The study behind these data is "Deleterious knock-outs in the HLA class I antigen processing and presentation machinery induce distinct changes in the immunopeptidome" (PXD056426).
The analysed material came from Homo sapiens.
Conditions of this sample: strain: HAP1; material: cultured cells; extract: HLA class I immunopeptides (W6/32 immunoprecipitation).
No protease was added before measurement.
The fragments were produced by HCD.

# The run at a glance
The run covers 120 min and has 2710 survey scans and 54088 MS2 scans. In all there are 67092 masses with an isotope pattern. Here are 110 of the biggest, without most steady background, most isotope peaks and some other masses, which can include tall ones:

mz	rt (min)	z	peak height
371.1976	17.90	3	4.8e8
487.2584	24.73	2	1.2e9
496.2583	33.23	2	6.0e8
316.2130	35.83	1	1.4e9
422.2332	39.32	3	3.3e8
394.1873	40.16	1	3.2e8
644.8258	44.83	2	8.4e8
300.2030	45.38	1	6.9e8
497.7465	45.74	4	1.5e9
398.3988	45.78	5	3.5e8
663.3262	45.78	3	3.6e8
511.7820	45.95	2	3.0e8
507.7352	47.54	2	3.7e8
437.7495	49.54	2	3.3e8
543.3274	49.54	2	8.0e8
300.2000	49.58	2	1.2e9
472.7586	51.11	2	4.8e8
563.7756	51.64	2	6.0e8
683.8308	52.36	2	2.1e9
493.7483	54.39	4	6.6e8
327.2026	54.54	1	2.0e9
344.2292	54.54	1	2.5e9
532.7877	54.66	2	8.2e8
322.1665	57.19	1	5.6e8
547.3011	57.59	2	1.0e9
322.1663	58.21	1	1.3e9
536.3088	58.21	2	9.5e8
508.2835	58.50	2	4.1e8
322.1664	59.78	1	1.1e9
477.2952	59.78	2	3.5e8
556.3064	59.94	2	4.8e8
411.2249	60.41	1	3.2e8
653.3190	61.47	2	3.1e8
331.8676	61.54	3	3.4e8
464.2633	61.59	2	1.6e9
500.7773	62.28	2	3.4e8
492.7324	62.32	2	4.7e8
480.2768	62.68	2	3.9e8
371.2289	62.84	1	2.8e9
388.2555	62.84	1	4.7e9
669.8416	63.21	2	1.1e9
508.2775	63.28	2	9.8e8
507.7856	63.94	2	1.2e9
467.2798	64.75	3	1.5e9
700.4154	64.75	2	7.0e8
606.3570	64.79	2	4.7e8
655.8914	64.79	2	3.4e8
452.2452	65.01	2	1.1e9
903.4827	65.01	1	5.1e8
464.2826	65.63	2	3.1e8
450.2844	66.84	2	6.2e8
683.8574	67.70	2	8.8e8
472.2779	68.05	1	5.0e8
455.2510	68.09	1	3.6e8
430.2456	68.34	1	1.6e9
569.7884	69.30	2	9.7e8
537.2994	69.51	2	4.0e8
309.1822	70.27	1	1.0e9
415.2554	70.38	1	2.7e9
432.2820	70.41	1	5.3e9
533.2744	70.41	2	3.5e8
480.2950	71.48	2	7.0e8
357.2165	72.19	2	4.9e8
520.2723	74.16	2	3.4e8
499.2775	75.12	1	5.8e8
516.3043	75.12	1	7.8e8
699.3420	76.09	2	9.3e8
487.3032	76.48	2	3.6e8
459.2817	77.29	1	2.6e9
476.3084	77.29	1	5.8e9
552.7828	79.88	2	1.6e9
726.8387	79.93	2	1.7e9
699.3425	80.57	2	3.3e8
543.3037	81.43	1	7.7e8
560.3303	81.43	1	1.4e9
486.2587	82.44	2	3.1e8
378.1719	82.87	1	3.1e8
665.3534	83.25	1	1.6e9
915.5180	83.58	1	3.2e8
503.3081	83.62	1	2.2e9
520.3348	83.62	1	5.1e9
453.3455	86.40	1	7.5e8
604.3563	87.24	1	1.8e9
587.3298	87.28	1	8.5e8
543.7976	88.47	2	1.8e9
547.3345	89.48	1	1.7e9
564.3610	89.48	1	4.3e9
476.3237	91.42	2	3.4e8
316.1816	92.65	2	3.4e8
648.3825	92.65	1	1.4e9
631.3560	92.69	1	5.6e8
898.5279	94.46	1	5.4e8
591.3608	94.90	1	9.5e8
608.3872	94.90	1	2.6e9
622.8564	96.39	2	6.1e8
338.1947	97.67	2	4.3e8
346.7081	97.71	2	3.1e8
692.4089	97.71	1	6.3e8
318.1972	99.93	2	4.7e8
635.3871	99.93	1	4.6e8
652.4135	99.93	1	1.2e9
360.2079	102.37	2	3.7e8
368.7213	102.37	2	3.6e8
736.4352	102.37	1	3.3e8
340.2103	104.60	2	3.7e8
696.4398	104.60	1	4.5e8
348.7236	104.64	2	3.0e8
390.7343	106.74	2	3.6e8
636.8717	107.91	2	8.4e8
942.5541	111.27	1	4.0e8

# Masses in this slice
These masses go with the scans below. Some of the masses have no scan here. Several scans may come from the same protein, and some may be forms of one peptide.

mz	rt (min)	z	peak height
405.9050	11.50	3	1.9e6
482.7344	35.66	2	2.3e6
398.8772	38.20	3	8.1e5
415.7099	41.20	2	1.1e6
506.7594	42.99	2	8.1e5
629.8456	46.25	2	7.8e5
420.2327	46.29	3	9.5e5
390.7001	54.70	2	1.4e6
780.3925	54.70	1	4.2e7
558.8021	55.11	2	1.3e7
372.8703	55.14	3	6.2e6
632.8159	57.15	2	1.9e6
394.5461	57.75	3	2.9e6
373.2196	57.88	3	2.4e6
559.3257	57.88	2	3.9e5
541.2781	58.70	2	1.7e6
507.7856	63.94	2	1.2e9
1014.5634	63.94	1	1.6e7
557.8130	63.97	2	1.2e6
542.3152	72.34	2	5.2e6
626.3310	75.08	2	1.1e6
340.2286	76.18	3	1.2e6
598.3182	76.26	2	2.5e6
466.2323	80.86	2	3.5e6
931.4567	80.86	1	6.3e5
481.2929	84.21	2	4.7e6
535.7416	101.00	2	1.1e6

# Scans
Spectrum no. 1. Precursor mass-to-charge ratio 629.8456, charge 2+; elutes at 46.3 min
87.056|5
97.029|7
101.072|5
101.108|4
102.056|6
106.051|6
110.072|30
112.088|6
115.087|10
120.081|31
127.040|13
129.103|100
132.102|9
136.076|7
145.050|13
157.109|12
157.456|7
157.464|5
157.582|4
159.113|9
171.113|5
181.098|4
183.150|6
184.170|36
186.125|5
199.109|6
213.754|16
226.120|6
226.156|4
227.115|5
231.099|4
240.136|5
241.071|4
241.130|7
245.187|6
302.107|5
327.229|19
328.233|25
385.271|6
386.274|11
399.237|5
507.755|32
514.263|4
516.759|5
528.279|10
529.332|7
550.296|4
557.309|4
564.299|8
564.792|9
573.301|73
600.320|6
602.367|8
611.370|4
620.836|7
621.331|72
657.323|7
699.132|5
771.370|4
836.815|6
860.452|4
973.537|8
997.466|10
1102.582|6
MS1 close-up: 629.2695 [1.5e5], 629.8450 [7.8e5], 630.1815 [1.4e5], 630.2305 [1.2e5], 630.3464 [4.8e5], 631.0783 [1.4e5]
Labelled peaks:
m/z 621.331: precursor-NH3++
m/z 507.755: b8++
m/z 997.466: b8-NH3
m/z 528.279: b4
m/z 132.102: y1
m/z 564.299: b9++
m/z 973.537: y8
m/z 602.367: y5
m/z 657.323: b5
m/z 620.836: precursor-H2O++
m/z 112.088: imm. R-NH3
m/z 102.056: imm. E
m/z 1102.582: y9
m/z 245.187: y2
m/z 87.056: imm. N
m/z 399.237: b3
m/z 860.452: y7
m/z 771.370: b6
Peptide matches: {"REIEENSRLL": "99%"}
Protein: Pyridoxal-dependent decarboxylase domain-containing protein 1 (PDXDC1, Q6P996)

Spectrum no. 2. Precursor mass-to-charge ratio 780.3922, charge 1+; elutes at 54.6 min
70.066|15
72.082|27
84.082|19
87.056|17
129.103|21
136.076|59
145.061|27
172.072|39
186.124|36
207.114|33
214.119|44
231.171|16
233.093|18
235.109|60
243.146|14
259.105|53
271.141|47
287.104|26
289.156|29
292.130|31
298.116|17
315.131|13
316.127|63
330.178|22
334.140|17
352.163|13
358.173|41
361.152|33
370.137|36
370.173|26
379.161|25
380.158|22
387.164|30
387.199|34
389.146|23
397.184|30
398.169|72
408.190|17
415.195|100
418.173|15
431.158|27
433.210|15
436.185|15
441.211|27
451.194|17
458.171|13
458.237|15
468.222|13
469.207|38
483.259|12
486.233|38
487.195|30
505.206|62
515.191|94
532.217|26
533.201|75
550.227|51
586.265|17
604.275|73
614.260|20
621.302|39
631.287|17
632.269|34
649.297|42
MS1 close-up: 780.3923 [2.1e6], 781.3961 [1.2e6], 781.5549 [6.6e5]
Labelled peaks:
m/z 533.201: b6-NH3
m/z 316.127: internal GSGN
m/z 235.109: b2
m/z 136.076: imm. Y
m/z 259.105: internal SGN
m/z 550.227: b6
m/z 271.141: internal GNV
m/z 649.297: b7
m/z 358.173: internal SGNV
m/z 621.302: a7
m/z 632.269: b7-NH3
m/z 207.114: a2
m/z 361.152: b4-H2O
m/z 292.130: b3
m/z 72.082: imm. V
m/z 532.217: b6-H2O
m/z 379.161: b4
m/z 408.190: a5
m/z 87.056: imm. N
m/z 631.287: b7-H2O
m/z 231.171: y2
m/z 418.173: b5-H2O
m/z 436.185: b5
Peptide matches: {"YAGSGNVL": "99%"}
Protein: 26S proteasome non-ATPase regulatory subunit 2 (PSMD2, Q13200)

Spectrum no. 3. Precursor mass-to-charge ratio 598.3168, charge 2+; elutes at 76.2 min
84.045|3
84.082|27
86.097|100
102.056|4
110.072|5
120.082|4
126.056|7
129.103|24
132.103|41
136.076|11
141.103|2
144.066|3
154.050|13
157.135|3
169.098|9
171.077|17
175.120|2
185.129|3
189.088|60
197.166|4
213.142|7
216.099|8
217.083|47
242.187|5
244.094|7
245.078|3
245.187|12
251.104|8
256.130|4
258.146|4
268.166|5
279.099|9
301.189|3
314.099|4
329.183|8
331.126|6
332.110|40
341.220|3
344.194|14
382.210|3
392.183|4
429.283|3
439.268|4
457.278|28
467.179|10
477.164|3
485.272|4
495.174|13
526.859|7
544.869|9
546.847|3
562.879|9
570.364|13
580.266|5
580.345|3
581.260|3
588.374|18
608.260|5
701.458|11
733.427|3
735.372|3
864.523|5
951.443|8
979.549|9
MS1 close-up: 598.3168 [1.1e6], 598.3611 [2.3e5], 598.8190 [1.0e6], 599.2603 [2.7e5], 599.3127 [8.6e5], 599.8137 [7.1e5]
Labelled peaks:
m/z 86.097: imm. L/I
m/z 189.088: a2
m/z 217.083: b2
m/z 132.103: y1
m/z 332.110: b3
m/z 84.082: imm. K-NH3
m/z 588.374: y6
m/z 344.194: internal KSGA
m/z 495.174: b4
m/z 570.364: y6-H2O
m/z 245.187: y2
m/z 701.458: y7
m/z 136.076: imm. Y
m/z 467.179: a4
m/z 279.099: internal DY
m/z 979.549: y9
m/z 251.104: internal DY-CO
m/z 951.443: b9
m/z 216.099: internal SGA
m/z 329.183: internal SGAL
m/z 864.523: y8
m/z 608.260: b5
m/z 242.187: internal IK
m/z 580.266: a5
m/z 392.183: internal DYI
m/z 102.056: imm. E
m/z 314.099: b3-H2O
m/z 84.045: imm. E-H2O
m/z 157.135: internal AL-CO
m/z 245.078: internal ED
m/z 185.129: internal AL
m/z 477.164: b4-H2O
Peptide matches: {"SEDYIKSGALL": "99%"}
Protein: 26S proteasome non-ATPase regulatory subunit 2 (PSMD2, Q13200)

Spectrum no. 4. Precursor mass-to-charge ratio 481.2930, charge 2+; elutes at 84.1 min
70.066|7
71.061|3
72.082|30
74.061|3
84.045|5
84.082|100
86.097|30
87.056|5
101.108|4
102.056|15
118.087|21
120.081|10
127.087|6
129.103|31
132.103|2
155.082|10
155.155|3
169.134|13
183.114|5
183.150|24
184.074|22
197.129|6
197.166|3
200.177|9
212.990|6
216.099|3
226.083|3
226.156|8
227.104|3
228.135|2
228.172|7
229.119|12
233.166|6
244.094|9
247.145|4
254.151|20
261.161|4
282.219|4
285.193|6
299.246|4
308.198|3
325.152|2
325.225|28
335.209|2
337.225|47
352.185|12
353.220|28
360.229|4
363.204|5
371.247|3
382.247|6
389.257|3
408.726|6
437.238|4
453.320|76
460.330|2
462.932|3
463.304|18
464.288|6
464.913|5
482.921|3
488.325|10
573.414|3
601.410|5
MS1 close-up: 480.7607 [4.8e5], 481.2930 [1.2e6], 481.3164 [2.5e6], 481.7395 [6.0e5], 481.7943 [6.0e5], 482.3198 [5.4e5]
Labelled peaks:
m/z 84.082: imm. K-NH3
m/z 86.097: imm. L/I
m/z 72.082: imm. V
m/z 118.087: y1
m/z 102.056: imm. E
m/z 229.119: y2-H2O
m/z 120.081: imm. F
m/z 488.325: b4
m/z 84.045: imm. E-H2O
m/z 87.056: imm. N
m/z 601.410: b5
m/z 101.108: a1
m/z 389.257: b3
m/z 573.414: a5
m/z 371.247: b3-H2O
m/z 460.330: a4
Peptide matches: {"KLFVINEV": "95%"}
Protein: Ribosome biogenesis protein BRX1 homolog (BRIX1, Q8TDN6)

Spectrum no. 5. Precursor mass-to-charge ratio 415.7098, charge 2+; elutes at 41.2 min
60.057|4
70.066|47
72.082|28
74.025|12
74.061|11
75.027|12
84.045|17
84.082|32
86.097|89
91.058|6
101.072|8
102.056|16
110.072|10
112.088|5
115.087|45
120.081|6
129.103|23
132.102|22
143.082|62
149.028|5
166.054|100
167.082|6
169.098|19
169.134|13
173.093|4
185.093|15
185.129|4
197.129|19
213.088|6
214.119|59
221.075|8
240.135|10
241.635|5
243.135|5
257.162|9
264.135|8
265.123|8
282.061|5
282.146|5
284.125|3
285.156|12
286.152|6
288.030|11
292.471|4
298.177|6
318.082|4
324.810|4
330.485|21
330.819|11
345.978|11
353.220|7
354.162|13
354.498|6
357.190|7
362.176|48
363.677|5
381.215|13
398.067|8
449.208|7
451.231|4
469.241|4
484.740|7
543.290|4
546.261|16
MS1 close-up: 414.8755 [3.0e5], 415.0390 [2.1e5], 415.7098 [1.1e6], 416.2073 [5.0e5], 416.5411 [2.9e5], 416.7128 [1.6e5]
Labelled peaks:
m/z 166.054: y1
m/z 143.082: b2
m/z 214.119: b3
m/z 362.176: y3
m/z 70.066: imm. P
m/z 115.087: a2
m/z 72.082: imm. V
m/z 169.098: internal AP
m/z 197.129: internal PV
m/z 102.056: y1-CH4SO
m/z 546.261: y5
m/z 185.093: internal PS
m/z 381.215: internal PSPV
m/z 169.134: internal PV-CO
m/z 285.156: b4
m/z 240.135: internal AAP
m/z 257.162: a4
m/z 265.123: y2
m/z 264.135: internal PSP-H2O
m/z 449.208: y4
m/z 298.177: y3-CH4SO
m/z 167.082: internal PS-H2O
m/z 282.146: internal PSP
m/z 451.231: b6-H2O
m/z 469.241: b6
Peptide matches: {"AAAAPSPVM[+15.9949]": "99%"}
Protein: Single-stranded DNA-binding protein 4 (SSBP4, Q9BWG4)

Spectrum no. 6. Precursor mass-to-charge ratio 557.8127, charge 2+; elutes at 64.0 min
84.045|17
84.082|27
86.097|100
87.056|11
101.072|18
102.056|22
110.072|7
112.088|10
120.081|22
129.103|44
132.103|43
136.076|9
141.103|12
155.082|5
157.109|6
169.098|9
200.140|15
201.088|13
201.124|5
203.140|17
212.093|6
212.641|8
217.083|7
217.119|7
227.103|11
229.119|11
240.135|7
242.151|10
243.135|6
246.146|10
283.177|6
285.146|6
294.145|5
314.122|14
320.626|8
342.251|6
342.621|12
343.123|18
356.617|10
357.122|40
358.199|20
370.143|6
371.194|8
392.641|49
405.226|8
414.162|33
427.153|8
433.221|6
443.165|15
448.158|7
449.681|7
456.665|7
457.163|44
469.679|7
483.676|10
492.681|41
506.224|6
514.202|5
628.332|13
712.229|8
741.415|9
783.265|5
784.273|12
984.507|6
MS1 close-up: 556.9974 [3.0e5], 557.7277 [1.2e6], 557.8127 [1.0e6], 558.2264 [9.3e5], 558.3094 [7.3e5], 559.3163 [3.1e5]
Labelled peaks:
m/z 86.097: imm. L/I
m/z 132.103: y1
m/z 84.082: imm. K-NH3
m/z 102.056: imm. E
m/z 101.072: imm. Q
m/z 84.045: imm. E-H2O
m/z 628.332: b5
m/z 229.119: y2-NH3
m/z 87.056: imm. N
m/z 246.146: y2
m/z 741.415: b6
m/z 371.194: internal ELQ
m/z 240.135: b2-H2O
Peptide matches: {"KELQELQNL": "98%"}
Protein: Centlein (CNTLN, Q9NXG0)

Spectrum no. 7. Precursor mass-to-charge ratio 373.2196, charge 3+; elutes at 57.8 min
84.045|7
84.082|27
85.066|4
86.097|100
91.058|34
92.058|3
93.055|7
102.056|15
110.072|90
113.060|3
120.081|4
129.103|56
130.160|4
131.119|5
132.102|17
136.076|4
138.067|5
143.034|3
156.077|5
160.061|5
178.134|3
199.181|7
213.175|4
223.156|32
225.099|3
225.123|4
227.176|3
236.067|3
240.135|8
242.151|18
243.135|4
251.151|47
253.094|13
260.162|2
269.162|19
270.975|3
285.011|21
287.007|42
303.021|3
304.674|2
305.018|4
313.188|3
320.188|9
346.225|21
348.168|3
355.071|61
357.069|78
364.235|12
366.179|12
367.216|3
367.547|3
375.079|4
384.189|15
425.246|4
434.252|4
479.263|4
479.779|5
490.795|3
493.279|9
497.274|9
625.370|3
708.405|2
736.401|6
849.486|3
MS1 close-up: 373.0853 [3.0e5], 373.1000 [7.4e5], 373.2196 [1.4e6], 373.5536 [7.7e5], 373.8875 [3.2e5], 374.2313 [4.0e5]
Labelled peaks:
m/z 86.097: imm. L/I
m/z 110.072: imm. H
m/z 251.151: b2
m/z 223.156: a2
m/z 84.082: imm. K-NH3
m/z 346.225: b3-H2O
m/z 269.162: y2
m/z 132.102: y1
m/z 384.189: y3
m/z 102.056: imm. E
m/z 253.094: internal DH
m/z 366.179: y3-H2O
m/z 364.235: b3
m/z 497.274: y4
m/z 493.279: b4
m/z 240.135: y4-H2O++
m/z 199.181: internal LL-CO
m/z 84.045: imm. E-H2O
m/z 736.401: y6-H2O
m/z 425.246: b7++
m/z 479.263: y4-H2O
m/z 225.123: internal LE-H2O
m/z 434.252: y7++
m/z 243.135: internal LE
m/z 625.370: y5
m/z 225.099: internal DH-CO
m/z 227.176: internal LL
m/z 849.486: b7
m/z 367.547: precursor-NH3+++
m/z 490.795: y8++
m/z 367.216: precursor-H2O+++
m/z 313.188: y5++
m/z 304.674: y5-NH3++
Peptide matches: {"HLLEKIDHL": "99%"}
Protein: Calcium uniporter regulatory subunit MCUb, mitochondrial (MCUB, Q9NWR8)

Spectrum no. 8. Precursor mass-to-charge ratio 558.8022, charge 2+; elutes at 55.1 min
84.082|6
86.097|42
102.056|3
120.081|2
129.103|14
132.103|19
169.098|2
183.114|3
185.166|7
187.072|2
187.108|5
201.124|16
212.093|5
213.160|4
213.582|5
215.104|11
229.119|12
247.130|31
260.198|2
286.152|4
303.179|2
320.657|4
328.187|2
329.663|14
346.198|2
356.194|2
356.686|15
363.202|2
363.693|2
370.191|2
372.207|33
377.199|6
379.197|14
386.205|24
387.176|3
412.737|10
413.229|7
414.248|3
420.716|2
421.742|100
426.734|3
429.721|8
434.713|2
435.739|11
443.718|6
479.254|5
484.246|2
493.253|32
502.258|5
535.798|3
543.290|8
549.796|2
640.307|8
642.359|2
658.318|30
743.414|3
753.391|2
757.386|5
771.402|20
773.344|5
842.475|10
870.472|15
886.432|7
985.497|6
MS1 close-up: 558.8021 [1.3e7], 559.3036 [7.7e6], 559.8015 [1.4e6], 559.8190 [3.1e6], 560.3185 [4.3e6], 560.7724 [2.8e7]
Labelled peaks:
m/z 86.097: imm. L/I
m/z 493.253: b8++
m/z 247.130: y2
m/z 658.318: b5
m/z 386.205: b6++
m/z 771.402: b6
m/z 132.103: y1
m/z 870.472: b7
m/z 329.663: b5++
m/z 229.119: y2-H2O
m/z 435.739: b7++
m/z 215.104: internal VD
m/z 842.475: a7
m/z 543.290: b4
m/z 640.307: b5-H2O
m/z 185.166: internal LV-CO
m/z 985.497: b8
m/z 84.082: imm. K-NH3
m/z 377.199: b6-H2O++
m/z 187.108: internal VD-CO
m/z 320.657: b5-H2O++
m/z 286.152: b2
m/z 213.160: internal LV
m/z 414.248: b3
m/z 426.734: b7-H2O++
m/z 102.056: imm. E
m/z 346.198: y3
m/z 328.187: y3-H2O
m/z 753.391: b6-H2O
m/z 484.246: b8-H2O++
m/z 549.796: precursor-H2O++
Peptide matches: {"REKEDLVDL": "99%"}
Protein: E3 ubiquitin-protein ligase RNF34 (RNF34, Q969K3)

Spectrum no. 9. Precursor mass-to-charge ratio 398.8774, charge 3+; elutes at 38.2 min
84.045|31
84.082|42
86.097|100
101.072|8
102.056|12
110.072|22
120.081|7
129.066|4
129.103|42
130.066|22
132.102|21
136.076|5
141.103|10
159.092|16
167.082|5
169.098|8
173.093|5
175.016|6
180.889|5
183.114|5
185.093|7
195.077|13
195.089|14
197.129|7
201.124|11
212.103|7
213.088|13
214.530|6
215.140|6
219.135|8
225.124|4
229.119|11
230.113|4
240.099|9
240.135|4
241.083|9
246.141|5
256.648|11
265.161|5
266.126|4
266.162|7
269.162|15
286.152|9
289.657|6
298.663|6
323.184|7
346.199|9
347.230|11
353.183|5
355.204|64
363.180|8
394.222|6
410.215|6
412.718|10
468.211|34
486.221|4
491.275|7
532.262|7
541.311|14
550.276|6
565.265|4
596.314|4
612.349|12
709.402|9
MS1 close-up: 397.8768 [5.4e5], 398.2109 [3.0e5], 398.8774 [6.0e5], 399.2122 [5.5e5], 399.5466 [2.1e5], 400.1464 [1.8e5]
Labelled peaks:
m/z 86.097: imm. L/I
m/z 355.204: y7++
m/z 84.082: imm. K-NH3
m/z 468.211: b4-H2O
m/z 84.045: imm. E-H2O
m/z 110.072: imm. H
m/z 132.102: y1
m/z 541.311: y5
m/z 195.089: internal GH
m/z 213.088: internal DP
m/z 612.349: y6
m/z 102.056: imm. E
m/z 229.119: internal LD
m/z 201.124: y2-H2O
m/z 347.230: y3
m/z 141.103: internal PA-CO
m/z 412.718: y8++
m/z 241.083: b2-NH3
m/z 240.099: b2-H2O
m/z 709.402: y7
m/z 346.199: y7-H2O++
m/z 169.098: internal PA
m/z 219.135: y2
m/z 363.180: internal PAGH
m/z 101.072: a1
m/z 491.275: internal PAGHK
m/z 266.162: internal HK
m/z 323.184: internal GHK
m/z 185.093: internal DP-CO
m/z 532.262: b10++
m/z 394.222: internal AGHK
m/z 410.215: internal GHKS
m/z 353.183: b3-H2O
m/z 230.113: a2
m/z 565.265: b5-H2O
m/z 129.066: internal AG
m/z 266.126: internal AGH
m/z 486.221: b4
Peptide matches: {"QELDPAGHKSL": "99%"}
Protein: Ankyrin repeat domain-containing protein 11 (ANKRD11, Q6UB99)

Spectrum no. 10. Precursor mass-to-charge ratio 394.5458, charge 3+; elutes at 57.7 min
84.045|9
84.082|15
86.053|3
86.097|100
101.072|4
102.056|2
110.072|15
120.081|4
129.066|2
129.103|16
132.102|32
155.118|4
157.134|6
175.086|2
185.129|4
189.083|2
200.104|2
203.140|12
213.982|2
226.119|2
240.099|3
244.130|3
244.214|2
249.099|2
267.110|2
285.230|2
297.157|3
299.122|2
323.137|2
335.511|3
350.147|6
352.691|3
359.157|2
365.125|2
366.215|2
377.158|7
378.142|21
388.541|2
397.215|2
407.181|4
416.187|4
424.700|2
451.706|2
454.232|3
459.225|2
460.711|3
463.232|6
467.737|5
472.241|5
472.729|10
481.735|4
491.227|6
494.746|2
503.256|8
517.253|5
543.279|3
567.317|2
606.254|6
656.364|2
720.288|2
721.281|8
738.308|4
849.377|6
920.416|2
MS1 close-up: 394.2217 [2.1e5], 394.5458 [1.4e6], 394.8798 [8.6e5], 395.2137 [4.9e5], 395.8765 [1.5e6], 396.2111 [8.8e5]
Labelled peaks:
m/z 86.097: imm. L/I
m/z 132.102: y1
m/z 378.142: b3-NH3
m/z 110.072: imm. H
m/z 84.082: imm. K-NH3
m/z 203.140: y2
m/z 84.045: imm. E-H2O
m/z 721.281: b6-NH3
m/z 377.158: b3-H2O
m/z 606.254: b5-NH3
m/z 491.227: b4-NH3
m/z 849.377: b7-NH3
m/z 472.241: internal IDDK
m/z 517.253: b9-NH3++
m/z 101.072: a1
m/z 481.735: b8-NH3++
m/z 738.308: b6
m/z 185.129: y2-H2O
m/z 240.099: b2-H2O
m/z 244.130: internal DK
m/z 388.541: precursor-H2O+++
m/z 359.157: internal DDK
m/z 656.364: y6-H2O
m/z 424.700: b7-H2O++
m/z 267.110: internal EH
m/z 249.099: internal EH-H2O
m/z 189.083: b3-H2O++
m/z 102.056: imm. E
m/z 720.288: b6-H2O
Peptide matches: {"QEHIDDKIAL": "90%"}
Protein: ATPase PAAT (PAAT, Q9H8K7)

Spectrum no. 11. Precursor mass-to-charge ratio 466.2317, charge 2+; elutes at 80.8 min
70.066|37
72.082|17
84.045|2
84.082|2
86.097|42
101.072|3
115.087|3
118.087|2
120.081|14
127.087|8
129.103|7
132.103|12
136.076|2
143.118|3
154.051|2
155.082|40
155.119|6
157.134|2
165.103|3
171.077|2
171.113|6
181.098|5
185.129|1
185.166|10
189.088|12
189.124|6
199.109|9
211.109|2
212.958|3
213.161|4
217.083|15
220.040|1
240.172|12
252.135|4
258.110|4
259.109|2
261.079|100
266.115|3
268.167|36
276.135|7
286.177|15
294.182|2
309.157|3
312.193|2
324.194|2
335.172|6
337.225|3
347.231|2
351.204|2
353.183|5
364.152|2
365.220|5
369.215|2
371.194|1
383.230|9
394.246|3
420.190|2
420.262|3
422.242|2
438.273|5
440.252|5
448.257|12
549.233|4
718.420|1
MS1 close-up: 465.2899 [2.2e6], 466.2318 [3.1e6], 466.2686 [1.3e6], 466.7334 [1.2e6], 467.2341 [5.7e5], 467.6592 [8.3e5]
Labelled peaks:
m/z 86.097: imm. L/I
m/z 70.066: imm. P
m/z 268.167: y3-H2O
m/z 286.177: y3
m/z 217.083: b2
m/z 120.081: imm. F
m/z 189.088: a2
m/z 132.103: y1
m/z 383.230: y4
m/z 189.124: y2
m/z 171.113: y2-H2O
m/z 365.220: y4-H2O
m/z 440.252: y5
m/z 549.233: b5
m/z 252.135: internal GPP
m/z 309.157: internal GPPG
m/z 101.072: imm. Q
m/z 364.152: b3
m/z 84.045: imm. E-H2O
Peptide matches: {"SEFQGPPGL": "99%"}
Protein: Serine/threonine-protein kinase LMTK1 (AATK, Q6ZMQ8)

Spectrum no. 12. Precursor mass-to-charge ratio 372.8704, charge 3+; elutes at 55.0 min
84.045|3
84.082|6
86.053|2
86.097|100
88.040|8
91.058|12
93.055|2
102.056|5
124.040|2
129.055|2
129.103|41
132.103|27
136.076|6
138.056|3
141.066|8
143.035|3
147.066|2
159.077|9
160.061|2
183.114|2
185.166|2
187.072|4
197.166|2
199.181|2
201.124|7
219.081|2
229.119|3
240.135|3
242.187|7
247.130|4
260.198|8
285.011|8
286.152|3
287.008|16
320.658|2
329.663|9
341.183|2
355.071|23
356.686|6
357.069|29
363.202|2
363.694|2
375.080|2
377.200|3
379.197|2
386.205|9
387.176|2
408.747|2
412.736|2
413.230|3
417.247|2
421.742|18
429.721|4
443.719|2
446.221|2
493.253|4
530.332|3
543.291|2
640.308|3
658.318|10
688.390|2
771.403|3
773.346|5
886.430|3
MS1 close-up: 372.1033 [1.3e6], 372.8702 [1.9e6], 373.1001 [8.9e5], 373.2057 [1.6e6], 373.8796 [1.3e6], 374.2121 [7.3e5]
Same neutral mass as scan 8, at another charge and at about the same time. Recurring here: scan 8's b4, b5, b5++, b6, b6++, b8++, y1 and y2.
Labelled peaks:
m/z 86.097: imm. L/I
m/z 132.103: y1
m/z 658.318: b5
m/z 329.663: b5++
m/z 386.205: b6++
m/z 88.040: imm. D
m/z 84.082: imm. K-NH3
m/z 102.056: imm. E
m/z 247.130: y2
m/z 493.253: b8++
m/z 84.045: imm. E-H2O
m/z 229.119: y2-H2O
m/z 377.200: b6-H2O++
m/z 771.403: b6
m/z 286.152: b2
m/z 640.308: b5-H2O
m/z 543.291: b4
m/z 320.658: b5-H2O++
Peptide matches: {"REKEDLVDL": "99%"}
Protein: E3 ubiquitin-protein ligase RNF34 (RNF34, Q969K3)

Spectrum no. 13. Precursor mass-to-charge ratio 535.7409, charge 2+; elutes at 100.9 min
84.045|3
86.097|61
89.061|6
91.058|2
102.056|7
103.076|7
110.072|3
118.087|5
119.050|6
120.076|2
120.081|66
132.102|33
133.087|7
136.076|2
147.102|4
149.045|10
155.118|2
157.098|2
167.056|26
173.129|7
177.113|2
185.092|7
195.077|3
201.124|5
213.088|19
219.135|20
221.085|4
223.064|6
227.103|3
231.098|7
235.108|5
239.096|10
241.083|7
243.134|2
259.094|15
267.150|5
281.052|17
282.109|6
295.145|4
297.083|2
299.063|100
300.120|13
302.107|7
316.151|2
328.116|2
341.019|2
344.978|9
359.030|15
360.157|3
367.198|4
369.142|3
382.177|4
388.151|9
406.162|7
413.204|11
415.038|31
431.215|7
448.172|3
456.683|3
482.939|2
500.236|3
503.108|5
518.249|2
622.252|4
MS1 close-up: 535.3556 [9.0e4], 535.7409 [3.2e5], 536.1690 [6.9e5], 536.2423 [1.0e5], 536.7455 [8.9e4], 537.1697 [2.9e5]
Labelled peaks:
m/z 120.081: imm. F
m/z 86.097: imm. L/I
m/z 132.102: y1
m/z 219.135: y2
m/z 259.094: b2
m/z 300.120: internal SPD
m/z 413.204: y4-H2O
m/z 388.151: b3-H2O
m/z 102.056: a1
m/z 431.215: y4
m/z 231.098: a2
m/z 241.083: b2-H2O
m/z 406.162: b3
m/z 282.109: internal SPD-H2O
m/z 201.124: y2-H2O
m/z 382.177: internal FFS
m/z 622.252: b5-H2O
m/z 84.045: imm. E-H2O
m/z 500.236: y5-H2O
m/z 518.249: y5
m/z 316.151: y3-H2O
Peptide matches: {"EEFFSPDSL": "99%"}
Protein: Zinc finger and BTB domain-containing protein 5 (ZBTB5, O15062)

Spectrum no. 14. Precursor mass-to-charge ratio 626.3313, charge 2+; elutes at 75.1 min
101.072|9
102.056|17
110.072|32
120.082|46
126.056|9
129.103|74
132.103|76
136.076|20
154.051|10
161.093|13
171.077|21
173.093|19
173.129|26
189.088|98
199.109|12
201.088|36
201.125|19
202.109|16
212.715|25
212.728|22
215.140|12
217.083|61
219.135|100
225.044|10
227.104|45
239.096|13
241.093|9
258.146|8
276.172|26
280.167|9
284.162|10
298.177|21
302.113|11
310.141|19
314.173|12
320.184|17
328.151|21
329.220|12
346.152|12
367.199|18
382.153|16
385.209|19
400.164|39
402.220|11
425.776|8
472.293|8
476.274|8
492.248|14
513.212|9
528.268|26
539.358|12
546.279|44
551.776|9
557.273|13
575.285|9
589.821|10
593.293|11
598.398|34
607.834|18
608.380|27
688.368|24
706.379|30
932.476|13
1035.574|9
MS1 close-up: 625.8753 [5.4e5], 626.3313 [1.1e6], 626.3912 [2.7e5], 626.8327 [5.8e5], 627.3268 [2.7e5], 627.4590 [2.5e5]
Labelled peaks:
m/z 219.135: y2
m/z 189.088: a2
m/z 132.103: y1
m/z 217.083: b2
m/z 120.082: imm. F
m/z 227.104: internal PE
m/z 546.279: y5
m/z 706.379: b6
m/z 528.268: y5-H2O
m/z 276.172: internal FK
m/z 688.368: b6-H2O
m/z 328.151: internal PET
m/z 201.125: y2-H2O
m/z 310.141: internal PET-H2O
m/z 320.184: y3
m/z 102.056: imm. E
m/z 492.248: b4
m/z 932.476: b8
m/z 215.140: internal TL
m/z 199.109: internal PE-CO
m/z 593.293: b5
m/z 402.220: b7++
m/z 551.776: b10-H2O++
m/z 1035.574: y9
m/z 575.285: b5-H2O
Peptide matches: {"SEFKTLPETSL": "99%"}
Protein: Hyccin (HYCC1, Q9BYI3)

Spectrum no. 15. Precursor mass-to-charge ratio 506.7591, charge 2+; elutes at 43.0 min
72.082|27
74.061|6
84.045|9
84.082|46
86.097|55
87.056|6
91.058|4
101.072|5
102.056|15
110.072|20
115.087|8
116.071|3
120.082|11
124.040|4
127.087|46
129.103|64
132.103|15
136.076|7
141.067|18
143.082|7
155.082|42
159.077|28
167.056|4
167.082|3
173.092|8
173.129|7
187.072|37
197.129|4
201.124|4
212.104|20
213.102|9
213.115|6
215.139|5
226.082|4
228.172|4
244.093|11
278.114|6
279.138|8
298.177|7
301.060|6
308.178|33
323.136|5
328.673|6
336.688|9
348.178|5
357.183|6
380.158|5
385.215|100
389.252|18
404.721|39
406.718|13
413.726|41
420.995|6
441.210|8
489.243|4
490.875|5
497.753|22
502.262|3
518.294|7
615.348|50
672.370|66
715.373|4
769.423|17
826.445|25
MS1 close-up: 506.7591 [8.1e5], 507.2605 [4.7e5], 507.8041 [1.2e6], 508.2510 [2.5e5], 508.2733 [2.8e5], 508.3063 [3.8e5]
Labelled peaks:
m/z 385.215: y7++
m/z 672.370: y6
m/z 86.097: imm. L/I
m/z 615.348: y5
m/z 127.087: internal GP-CO
m/z 155.082: internal GP
m/z 413.726: y8++
m/z 404.721: y8-H2O++
m/z 187.072: b2
m/z 308.178: y5++
m/z 159.077: a2
m/z 826.445: y8
m/z 497.753: precursor-H2O++
m/z 212.104: internal GPG
m/z 389.252: y3
m/z 769.423: y7
m/z 102.056: imm. E
m/z 132.103: y1
m/z 244.093: b3
m/z 84.045: imm. E-H2O
m/z 336.688: y6++
m/z 441.210: b9++
m/z 518.294: y4
m/z 74.061: imm. T
m/z 323.136: b4-H2O
m/z 380.158: b5-H2O
m/z 226.082: b3-H2O
Peptide matches: {"GEGPGPETRL": "99%"}
Protein: Serine/threonine-protein kinase LMTK1 (AATK, Q6ZMQ8)

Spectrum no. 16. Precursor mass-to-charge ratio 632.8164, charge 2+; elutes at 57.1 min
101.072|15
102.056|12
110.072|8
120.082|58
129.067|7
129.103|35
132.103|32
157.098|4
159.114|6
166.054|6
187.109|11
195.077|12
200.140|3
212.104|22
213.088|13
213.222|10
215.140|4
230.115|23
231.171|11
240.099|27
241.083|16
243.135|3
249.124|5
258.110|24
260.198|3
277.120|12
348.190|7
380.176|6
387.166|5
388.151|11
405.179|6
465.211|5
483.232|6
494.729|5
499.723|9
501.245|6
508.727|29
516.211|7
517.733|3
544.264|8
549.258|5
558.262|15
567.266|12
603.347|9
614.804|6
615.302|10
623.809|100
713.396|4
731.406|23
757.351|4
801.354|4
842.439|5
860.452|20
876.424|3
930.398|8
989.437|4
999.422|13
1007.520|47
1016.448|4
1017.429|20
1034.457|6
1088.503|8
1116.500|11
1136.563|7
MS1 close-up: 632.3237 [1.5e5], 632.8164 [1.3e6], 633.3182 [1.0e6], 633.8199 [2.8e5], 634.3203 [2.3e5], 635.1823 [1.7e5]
Labelled peaks:
m/z 623.809: precursor-H2O++
m/z 120.082: imm. F
m/z 1007.520: y8
m/z 132.103: y1
m/z 508.727: b8-H2O++
m/z 240.099: b2-H2O
m/z 258.110: b2
m/z 731.406: y6
m/z 230.115: a2
m/z 860.452: y7
m/z 1017.429: b8-NH3
m/z 241.083: b2-NH3
m/z 101.072: a1
m/z 558.262: b9-H2O++
m/z 277.120: internal EF
m/z 102.056: imm. E
m/z 567.266: b9++
m/z 187.109: internal SV
m/z 1116.500: b9-NH3
m/z 388.151: b3-NH3
m/z 231.171: y2
m/z 603.347: y5
m/z 930.398: b7-NH3
m/z 516.211: b4-H2O
m/z 1136.563: y9
m/z 159.114: internal SV-CO
m/z 1034.457: b8
m/z 405.179: b3
m/z 501.245: internal QRES
m/z 387.166: b3-H2O
m/z 842.439: y7-H2O
m/z 465.211: b7-H2O++
m/z 249.124: internal EF-CO
m/z 801.354: b6-NH3
m/z 713.396: y6-H2O
m/z 1016.448: b8-H2O
m/z 517.733: b8++
Peptide matches: {"QEFEQRESVL": "99%"}
Protein: Centlein (CNTLN, Q9NXG0)

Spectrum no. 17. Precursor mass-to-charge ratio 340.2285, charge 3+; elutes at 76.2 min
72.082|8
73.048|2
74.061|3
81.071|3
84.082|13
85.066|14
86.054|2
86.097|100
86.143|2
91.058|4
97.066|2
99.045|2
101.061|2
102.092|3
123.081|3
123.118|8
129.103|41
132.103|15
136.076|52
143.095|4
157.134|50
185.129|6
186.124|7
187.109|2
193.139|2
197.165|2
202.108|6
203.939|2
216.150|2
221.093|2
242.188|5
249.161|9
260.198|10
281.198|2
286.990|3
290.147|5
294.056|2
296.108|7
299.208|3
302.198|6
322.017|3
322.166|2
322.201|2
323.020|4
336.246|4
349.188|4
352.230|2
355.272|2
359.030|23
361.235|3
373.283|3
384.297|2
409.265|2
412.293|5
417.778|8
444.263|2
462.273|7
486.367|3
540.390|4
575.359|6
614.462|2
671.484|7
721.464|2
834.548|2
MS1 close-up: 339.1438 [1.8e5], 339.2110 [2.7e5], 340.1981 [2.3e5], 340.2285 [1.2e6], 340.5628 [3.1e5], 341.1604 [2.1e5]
Labelled peaks:
m/z 86.097: imm. L/I
m/z 136.076: imm. Y
m/z 157.134: a2
m/z 132.103: y1
m/z 84.082: imm. K-NH3
m/z 260.198: y2
m/z 417.778: y7++
m/z 671.484: y6
m/z 462.273: internal LYGK
m/z 186.124: internal GK
m/z 185.129: b2
m/z 412.293: internal GKLL
m/z 242.188: y2-H2O
m/z 336.246: y6++
m/z 349.188: internal YGK
m/z 486.367: y4
m/z 299.208: internal GKL
m/z 373.283: y3
m/z 221.093: internal YG
m/z 834.548: y7
m/z 355.272: y3-H2O
m/z 614.462: y5
m/z 409.265: y7-NH3++
Peptide matches: {"ALYGKLLKL": "99%"}
Protein: Intermembrane lipid transfer protein VPS13B (VPS13B, Q7Z7G8)

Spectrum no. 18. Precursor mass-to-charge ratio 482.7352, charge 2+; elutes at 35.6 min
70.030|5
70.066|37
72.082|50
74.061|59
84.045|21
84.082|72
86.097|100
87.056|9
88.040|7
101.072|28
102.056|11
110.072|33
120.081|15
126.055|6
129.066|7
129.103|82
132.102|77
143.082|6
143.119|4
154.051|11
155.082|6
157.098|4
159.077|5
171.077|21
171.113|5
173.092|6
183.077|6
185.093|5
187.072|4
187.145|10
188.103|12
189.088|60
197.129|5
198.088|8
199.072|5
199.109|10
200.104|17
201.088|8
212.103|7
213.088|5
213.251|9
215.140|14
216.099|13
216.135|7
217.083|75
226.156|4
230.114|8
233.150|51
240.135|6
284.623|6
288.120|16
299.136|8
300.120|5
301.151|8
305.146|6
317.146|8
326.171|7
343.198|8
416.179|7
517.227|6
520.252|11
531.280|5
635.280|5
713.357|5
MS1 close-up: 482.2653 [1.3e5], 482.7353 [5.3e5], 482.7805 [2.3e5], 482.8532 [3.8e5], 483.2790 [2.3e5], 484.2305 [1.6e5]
Labelled peaks:
m/z 86.097: imm. L/I
m/z 132.102: y1
m/z 217.083: b2
m/z 189.088: a2
m/z 74.061: imm. T
m/z 233.150: y2
m/z 101.072: imm. Q
m/z 84.045: imm. E-H2O
m/z 288.120: b3
m/z 215.140: y2-H2O
m/z 102.056: imm. E
m/z 317.146: internal QTS
m/z 301.151: internal AQT
m/z 299.136: internal QTS-H2O
m/z 343.198: y3-H2O
m/z 416.179: b4
m/z 517.227: b5
m/z 199.072: b2-H2O
m/z 531.280: y5-H2O
Peptide matches: {"SEAQTSQTL": "99%"}
Protein: Centlein (CNTLN, Q9NXG0)

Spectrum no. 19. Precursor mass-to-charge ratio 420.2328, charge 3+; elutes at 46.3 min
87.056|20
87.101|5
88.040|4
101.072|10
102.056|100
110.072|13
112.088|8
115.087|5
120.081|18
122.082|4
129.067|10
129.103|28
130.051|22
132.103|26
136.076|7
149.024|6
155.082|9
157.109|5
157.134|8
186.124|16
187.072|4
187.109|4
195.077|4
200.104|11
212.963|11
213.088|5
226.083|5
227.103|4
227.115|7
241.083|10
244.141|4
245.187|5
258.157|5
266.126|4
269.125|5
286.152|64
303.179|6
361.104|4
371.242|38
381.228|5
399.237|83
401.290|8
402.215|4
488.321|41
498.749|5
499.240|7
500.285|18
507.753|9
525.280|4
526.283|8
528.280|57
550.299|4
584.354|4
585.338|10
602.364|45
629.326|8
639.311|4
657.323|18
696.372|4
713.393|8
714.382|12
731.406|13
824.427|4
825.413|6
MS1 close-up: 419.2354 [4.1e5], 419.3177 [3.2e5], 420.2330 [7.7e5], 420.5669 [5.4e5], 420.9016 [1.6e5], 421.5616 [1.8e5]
Same neutral mass as scan 1, at another charge and at about the same time. The peaks in common include scan 1's b3, b4, b5, b8++, y1, y2 and y5.
Labelled peaks:
m/z 102.056: imm. E
m/z 399.237: b3
m/z 286.152: b2
m/z 528.280: b4
m/z 602.364: y5
m/z 488.321: y4
m/z 371.242: a3
m/z 132.103: y1
m/z 87.056: imm. N
m/z 657.323: b5
m/z 500.285: a4
m/z 731.406: y6
m/z 714.382: y6-NH3
m/z 585.338: y5-NH3
m/z 507.753: b8++
m/z 401.290: y3
m/z 112.088: imm. R-NH3
m/z 713.393: y6-H2O
m/z 629.326: a5
m/z 499.240: b8-NH3++
m/z 381.228: b3-H2O
m/z 258.157: a2
m/z 498.749: b8-H2O++
m/z 269.125: b2-NH3
m/z 245.187: y2
m/z 244.141: internal SR
m/z 584.354: y5-H2O
m/z 639.311: b5-H2O
Peptide matches: {"REIEENSRLL": "99%"}
Protein: Pyridoxal-dependent decarboxylase domain-containing protein 1 (PDXDC1, Q6P996)

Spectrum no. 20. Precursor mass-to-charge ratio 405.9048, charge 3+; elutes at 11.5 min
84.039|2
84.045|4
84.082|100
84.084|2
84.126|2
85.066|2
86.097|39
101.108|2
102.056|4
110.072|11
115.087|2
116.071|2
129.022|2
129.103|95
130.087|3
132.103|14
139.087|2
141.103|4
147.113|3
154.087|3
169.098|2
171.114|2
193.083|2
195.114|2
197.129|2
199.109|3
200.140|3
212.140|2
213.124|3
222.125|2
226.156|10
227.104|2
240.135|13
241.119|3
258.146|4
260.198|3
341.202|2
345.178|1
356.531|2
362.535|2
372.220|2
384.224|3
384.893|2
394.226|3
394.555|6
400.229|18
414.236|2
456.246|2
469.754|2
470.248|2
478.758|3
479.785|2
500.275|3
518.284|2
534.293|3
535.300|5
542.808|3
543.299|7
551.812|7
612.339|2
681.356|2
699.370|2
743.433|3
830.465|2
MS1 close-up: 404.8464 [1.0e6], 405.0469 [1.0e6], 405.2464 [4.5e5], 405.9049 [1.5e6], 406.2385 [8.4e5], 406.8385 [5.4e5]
Labelled peaks:
m/z 84.082: imm. K-NH3
m/z 86.097: imm. L/I
m/z 400.229: precursor-NH3+++
m/z 132.103: y1
m/z 240.135: b2-H2O
m/z 535.300: y9-H2O++
m/z 84.045: imm. E-H2O
m/z 258.146: b2
m/z 102.056: imm. E
m/z 478.758: b8++
m/z 260.198: y2
m/z 534.293: b9-NH3++
m/z 542.808: b9++
m/z 241.119: b2-NH3
m/z 743.433: y6
m/z 500.275: y4-H2O
m/z 101.108: a1
m/z 612.339: internal PKEEK
m/z 341.202: b6-NH3++
m/z 372.220: y6++
m/z 456.246: b4-NH3
m/z 830.465: y7
m/z 469.754: b8-H2O++
m/z 479.785: y8++
m/z 518.284: y4
m/z 470.248: b8-NH3++
m/z 414.236: b7++
m/z 345.178: internal EKS
Peptide matches: {"KEKSPKEEKL": "99%"}
Protein: Ankyrin repeat domain-containing protein 11 (ANKRD11, Q6UB99)

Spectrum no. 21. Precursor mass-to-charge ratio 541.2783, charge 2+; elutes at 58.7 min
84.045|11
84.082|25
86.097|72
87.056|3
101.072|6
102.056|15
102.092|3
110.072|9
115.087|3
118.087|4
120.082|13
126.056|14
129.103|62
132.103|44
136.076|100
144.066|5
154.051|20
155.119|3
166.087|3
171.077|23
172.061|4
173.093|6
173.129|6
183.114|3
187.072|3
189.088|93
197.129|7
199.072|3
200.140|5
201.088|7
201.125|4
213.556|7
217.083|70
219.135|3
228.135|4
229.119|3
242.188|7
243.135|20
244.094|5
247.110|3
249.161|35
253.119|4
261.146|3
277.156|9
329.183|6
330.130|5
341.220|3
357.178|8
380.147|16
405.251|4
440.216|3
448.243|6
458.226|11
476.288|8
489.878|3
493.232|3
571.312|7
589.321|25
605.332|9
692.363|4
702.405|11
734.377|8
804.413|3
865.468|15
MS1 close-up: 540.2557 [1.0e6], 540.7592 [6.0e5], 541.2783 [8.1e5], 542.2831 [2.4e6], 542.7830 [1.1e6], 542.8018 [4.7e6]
Labelled peaks:
m/z 136.076: imm. Y
m/z 189.088: a2
m/z 86.097: imm. L/I
m/z 217.083: b2
m/z 132.103: y1
m/z 249.161: internal YI-CO
m/z 84.082: imm. K-NH3
m/z 589.321: y5
m/z 243.135: y2-H2O
m/z 380.147: b3
m/z 102.056: imm. E
m/z 865.468: y7
m/z 84.045: imm. E-H2O
m/z 702.405: y6
m/z 458.226: internal KAEE
m/z 277.156: internal YI
m/z 476.288: internal YIKA
m/z 201.088: internal AE
m/z 242.188: internal IK
m/z 571.312: y5-H2O
m/z 329.183: internal KAE
m/z 173.093: internal AE-CO
m/z 200.140: internal KA
m/z 330.130: internal AEE
m/z 405.251: internal YIK
m/z 692.363: b6
m/z 261.146: y2
m/z 493.232: b4
m/z 199.072: b2-H2O
Peptide matches: {"SEYIKAEEL": "99%"}
Protein: EF-hand domain-containing family member C2 (EFHC2, Q5JST6)

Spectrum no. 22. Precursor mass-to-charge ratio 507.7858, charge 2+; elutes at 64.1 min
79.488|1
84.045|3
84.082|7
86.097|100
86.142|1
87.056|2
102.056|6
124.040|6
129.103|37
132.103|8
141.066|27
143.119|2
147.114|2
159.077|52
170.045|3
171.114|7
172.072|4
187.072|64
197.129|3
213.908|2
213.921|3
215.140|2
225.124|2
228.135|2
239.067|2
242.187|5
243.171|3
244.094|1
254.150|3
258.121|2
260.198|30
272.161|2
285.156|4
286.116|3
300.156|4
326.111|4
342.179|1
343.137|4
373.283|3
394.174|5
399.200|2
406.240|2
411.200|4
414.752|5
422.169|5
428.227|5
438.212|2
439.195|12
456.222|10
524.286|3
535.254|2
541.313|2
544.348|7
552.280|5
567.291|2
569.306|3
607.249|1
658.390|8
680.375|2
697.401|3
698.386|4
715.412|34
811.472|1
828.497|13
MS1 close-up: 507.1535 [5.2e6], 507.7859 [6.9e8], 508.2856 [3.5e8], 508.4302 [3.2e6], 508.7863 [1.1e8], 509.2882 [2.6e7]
Labelled peaks:
m/z 86.097: imm. L/I
m/z 187.072: b2
m/z 159.077: a2
m/z 715.412: y7
m/z 260.198: y2
m/z 828.497: y8
m/z 658.390: y6
m/z 132.103: y1
m/z 171.114: internal LG
m/z 84.082: imm. K-NH3
m/z 544.348: y5
m/z 102.056: imm. E
m/z 414.752: y8++
m/z 242.187: y2-H2O
m/z 300.156: b3
m/z 172.072: internal GN
m/z 698.386: y7-NH3
m/z 343.137: internal GNGN
m/z 285.156: internal LGN
m/z 286.116: internal NGN
m/z 243.171: y2-NH3
m/z 373.283: y3
m/z 84.045: imm. E-H2O
m/z 399.200: internal NGNI
m/z 272.161: a3
m/z 143.119: internal LG-CO
m/z 87.056: imm. N
m/z 228.135: internal NI
m/z 406.240: y8-NH3++
m/z 811.472: y8-NH3
m/z 342.179: internal LGNG
Peptide matches: {"GELGNGNIKL": "99%"}
Protein: Proliferating cell nuclear antigen (PCNA, P12004)

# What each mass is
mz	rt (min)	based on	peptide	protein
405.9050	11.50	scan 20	KEKSPKEEKL	ANKRD11
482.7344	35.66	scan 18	SEAQTSQTL	CNTLN
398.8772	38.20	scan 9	QELDPAGHKSL	ANKRD11
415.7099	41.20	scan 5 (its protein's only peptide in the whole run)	AAAAPSPVM[+15.9949]	SSBP4 (rests on one peptide)
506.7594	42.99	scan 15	GEGPGPETRL	AATK
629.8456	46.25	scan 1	REIEENSRLL	PDXDC1
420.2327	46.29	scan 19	REIEENSRLL	PDXDC1
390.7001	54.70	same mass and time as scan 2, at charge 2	YAGSGNVL	PSMD2
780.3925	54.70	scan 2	YAGSGNVL	PSMD2
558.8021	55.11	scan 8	REKEDLVDL	RNF34
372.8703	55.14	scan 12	REKEDLVDL	RNF34
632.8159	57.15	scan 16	QEFEQRESVL	CNTLN
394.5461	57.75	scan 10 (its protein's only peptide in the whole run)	QEHIDDKIAL	PAAT (rests on one peptide)
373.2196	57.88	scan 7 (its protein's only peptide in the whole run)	HLLEKIDHL	MCUB (rests on one peptide)
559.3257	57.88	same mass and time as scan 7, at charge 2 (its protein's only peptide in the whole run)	HLLEKIDHL	MCUB (rests on one peptide)
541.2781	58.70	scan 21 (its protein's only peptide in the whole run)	SEYIKAEEL	EFHC2 (rests on one peptide)
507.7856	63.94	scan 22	GELGNGNIKL	PCNA
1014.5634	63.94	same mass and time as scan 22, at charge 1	GELGNGNIKL	PCNA
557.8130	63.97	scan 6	KELQELQNL	CNTLN
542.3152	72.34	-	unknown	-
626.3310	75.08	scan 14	SEFKTLPETSL	HYCC1
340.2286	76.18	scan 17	ALYGKLLKL	VPS13B
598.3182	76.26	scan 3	SEDYIKSGALL	PSMD2
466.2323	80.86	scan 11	SEFQGPPGL	AATK
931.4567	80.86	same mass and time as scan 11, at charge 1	SEFQGPPGL	AATK
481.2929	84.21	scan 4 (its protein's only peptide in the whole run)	KLFVINEV	BRIX1 (rests on one peptide)
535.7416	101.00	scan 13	EEFFSPDSL	ZBTB5

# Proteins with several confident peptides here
- Scans 2 and 3: 2 peptides of 26S proteasome non-ATPase regulatory subunit 2 (PSMD2, Q13200). These scans cover residues 436-446 and 600-607 of its 908 residues.
- Scans 6, 16 and 18: 3 peptides of Centlein (CNTLN, Q9NXG0). These scans cover residues 174-183, 329-337 and 875-883 of its 1405 residues.
- Scans 9 and 20: 2 peptides of Ankyrin repeat domain-containing protein 11 (ANKRD11, Q6UB99). These scans cover residues 749-758 and 2629-2639 of its 2663 residues.
- Scans 11 and 15: 2 peptides of Serine/threonine-protein kinase LMTK1 (AATK, Q6ZMQ8). These scans cover residues 970-979 and 1115-1123 of its 1374 residues.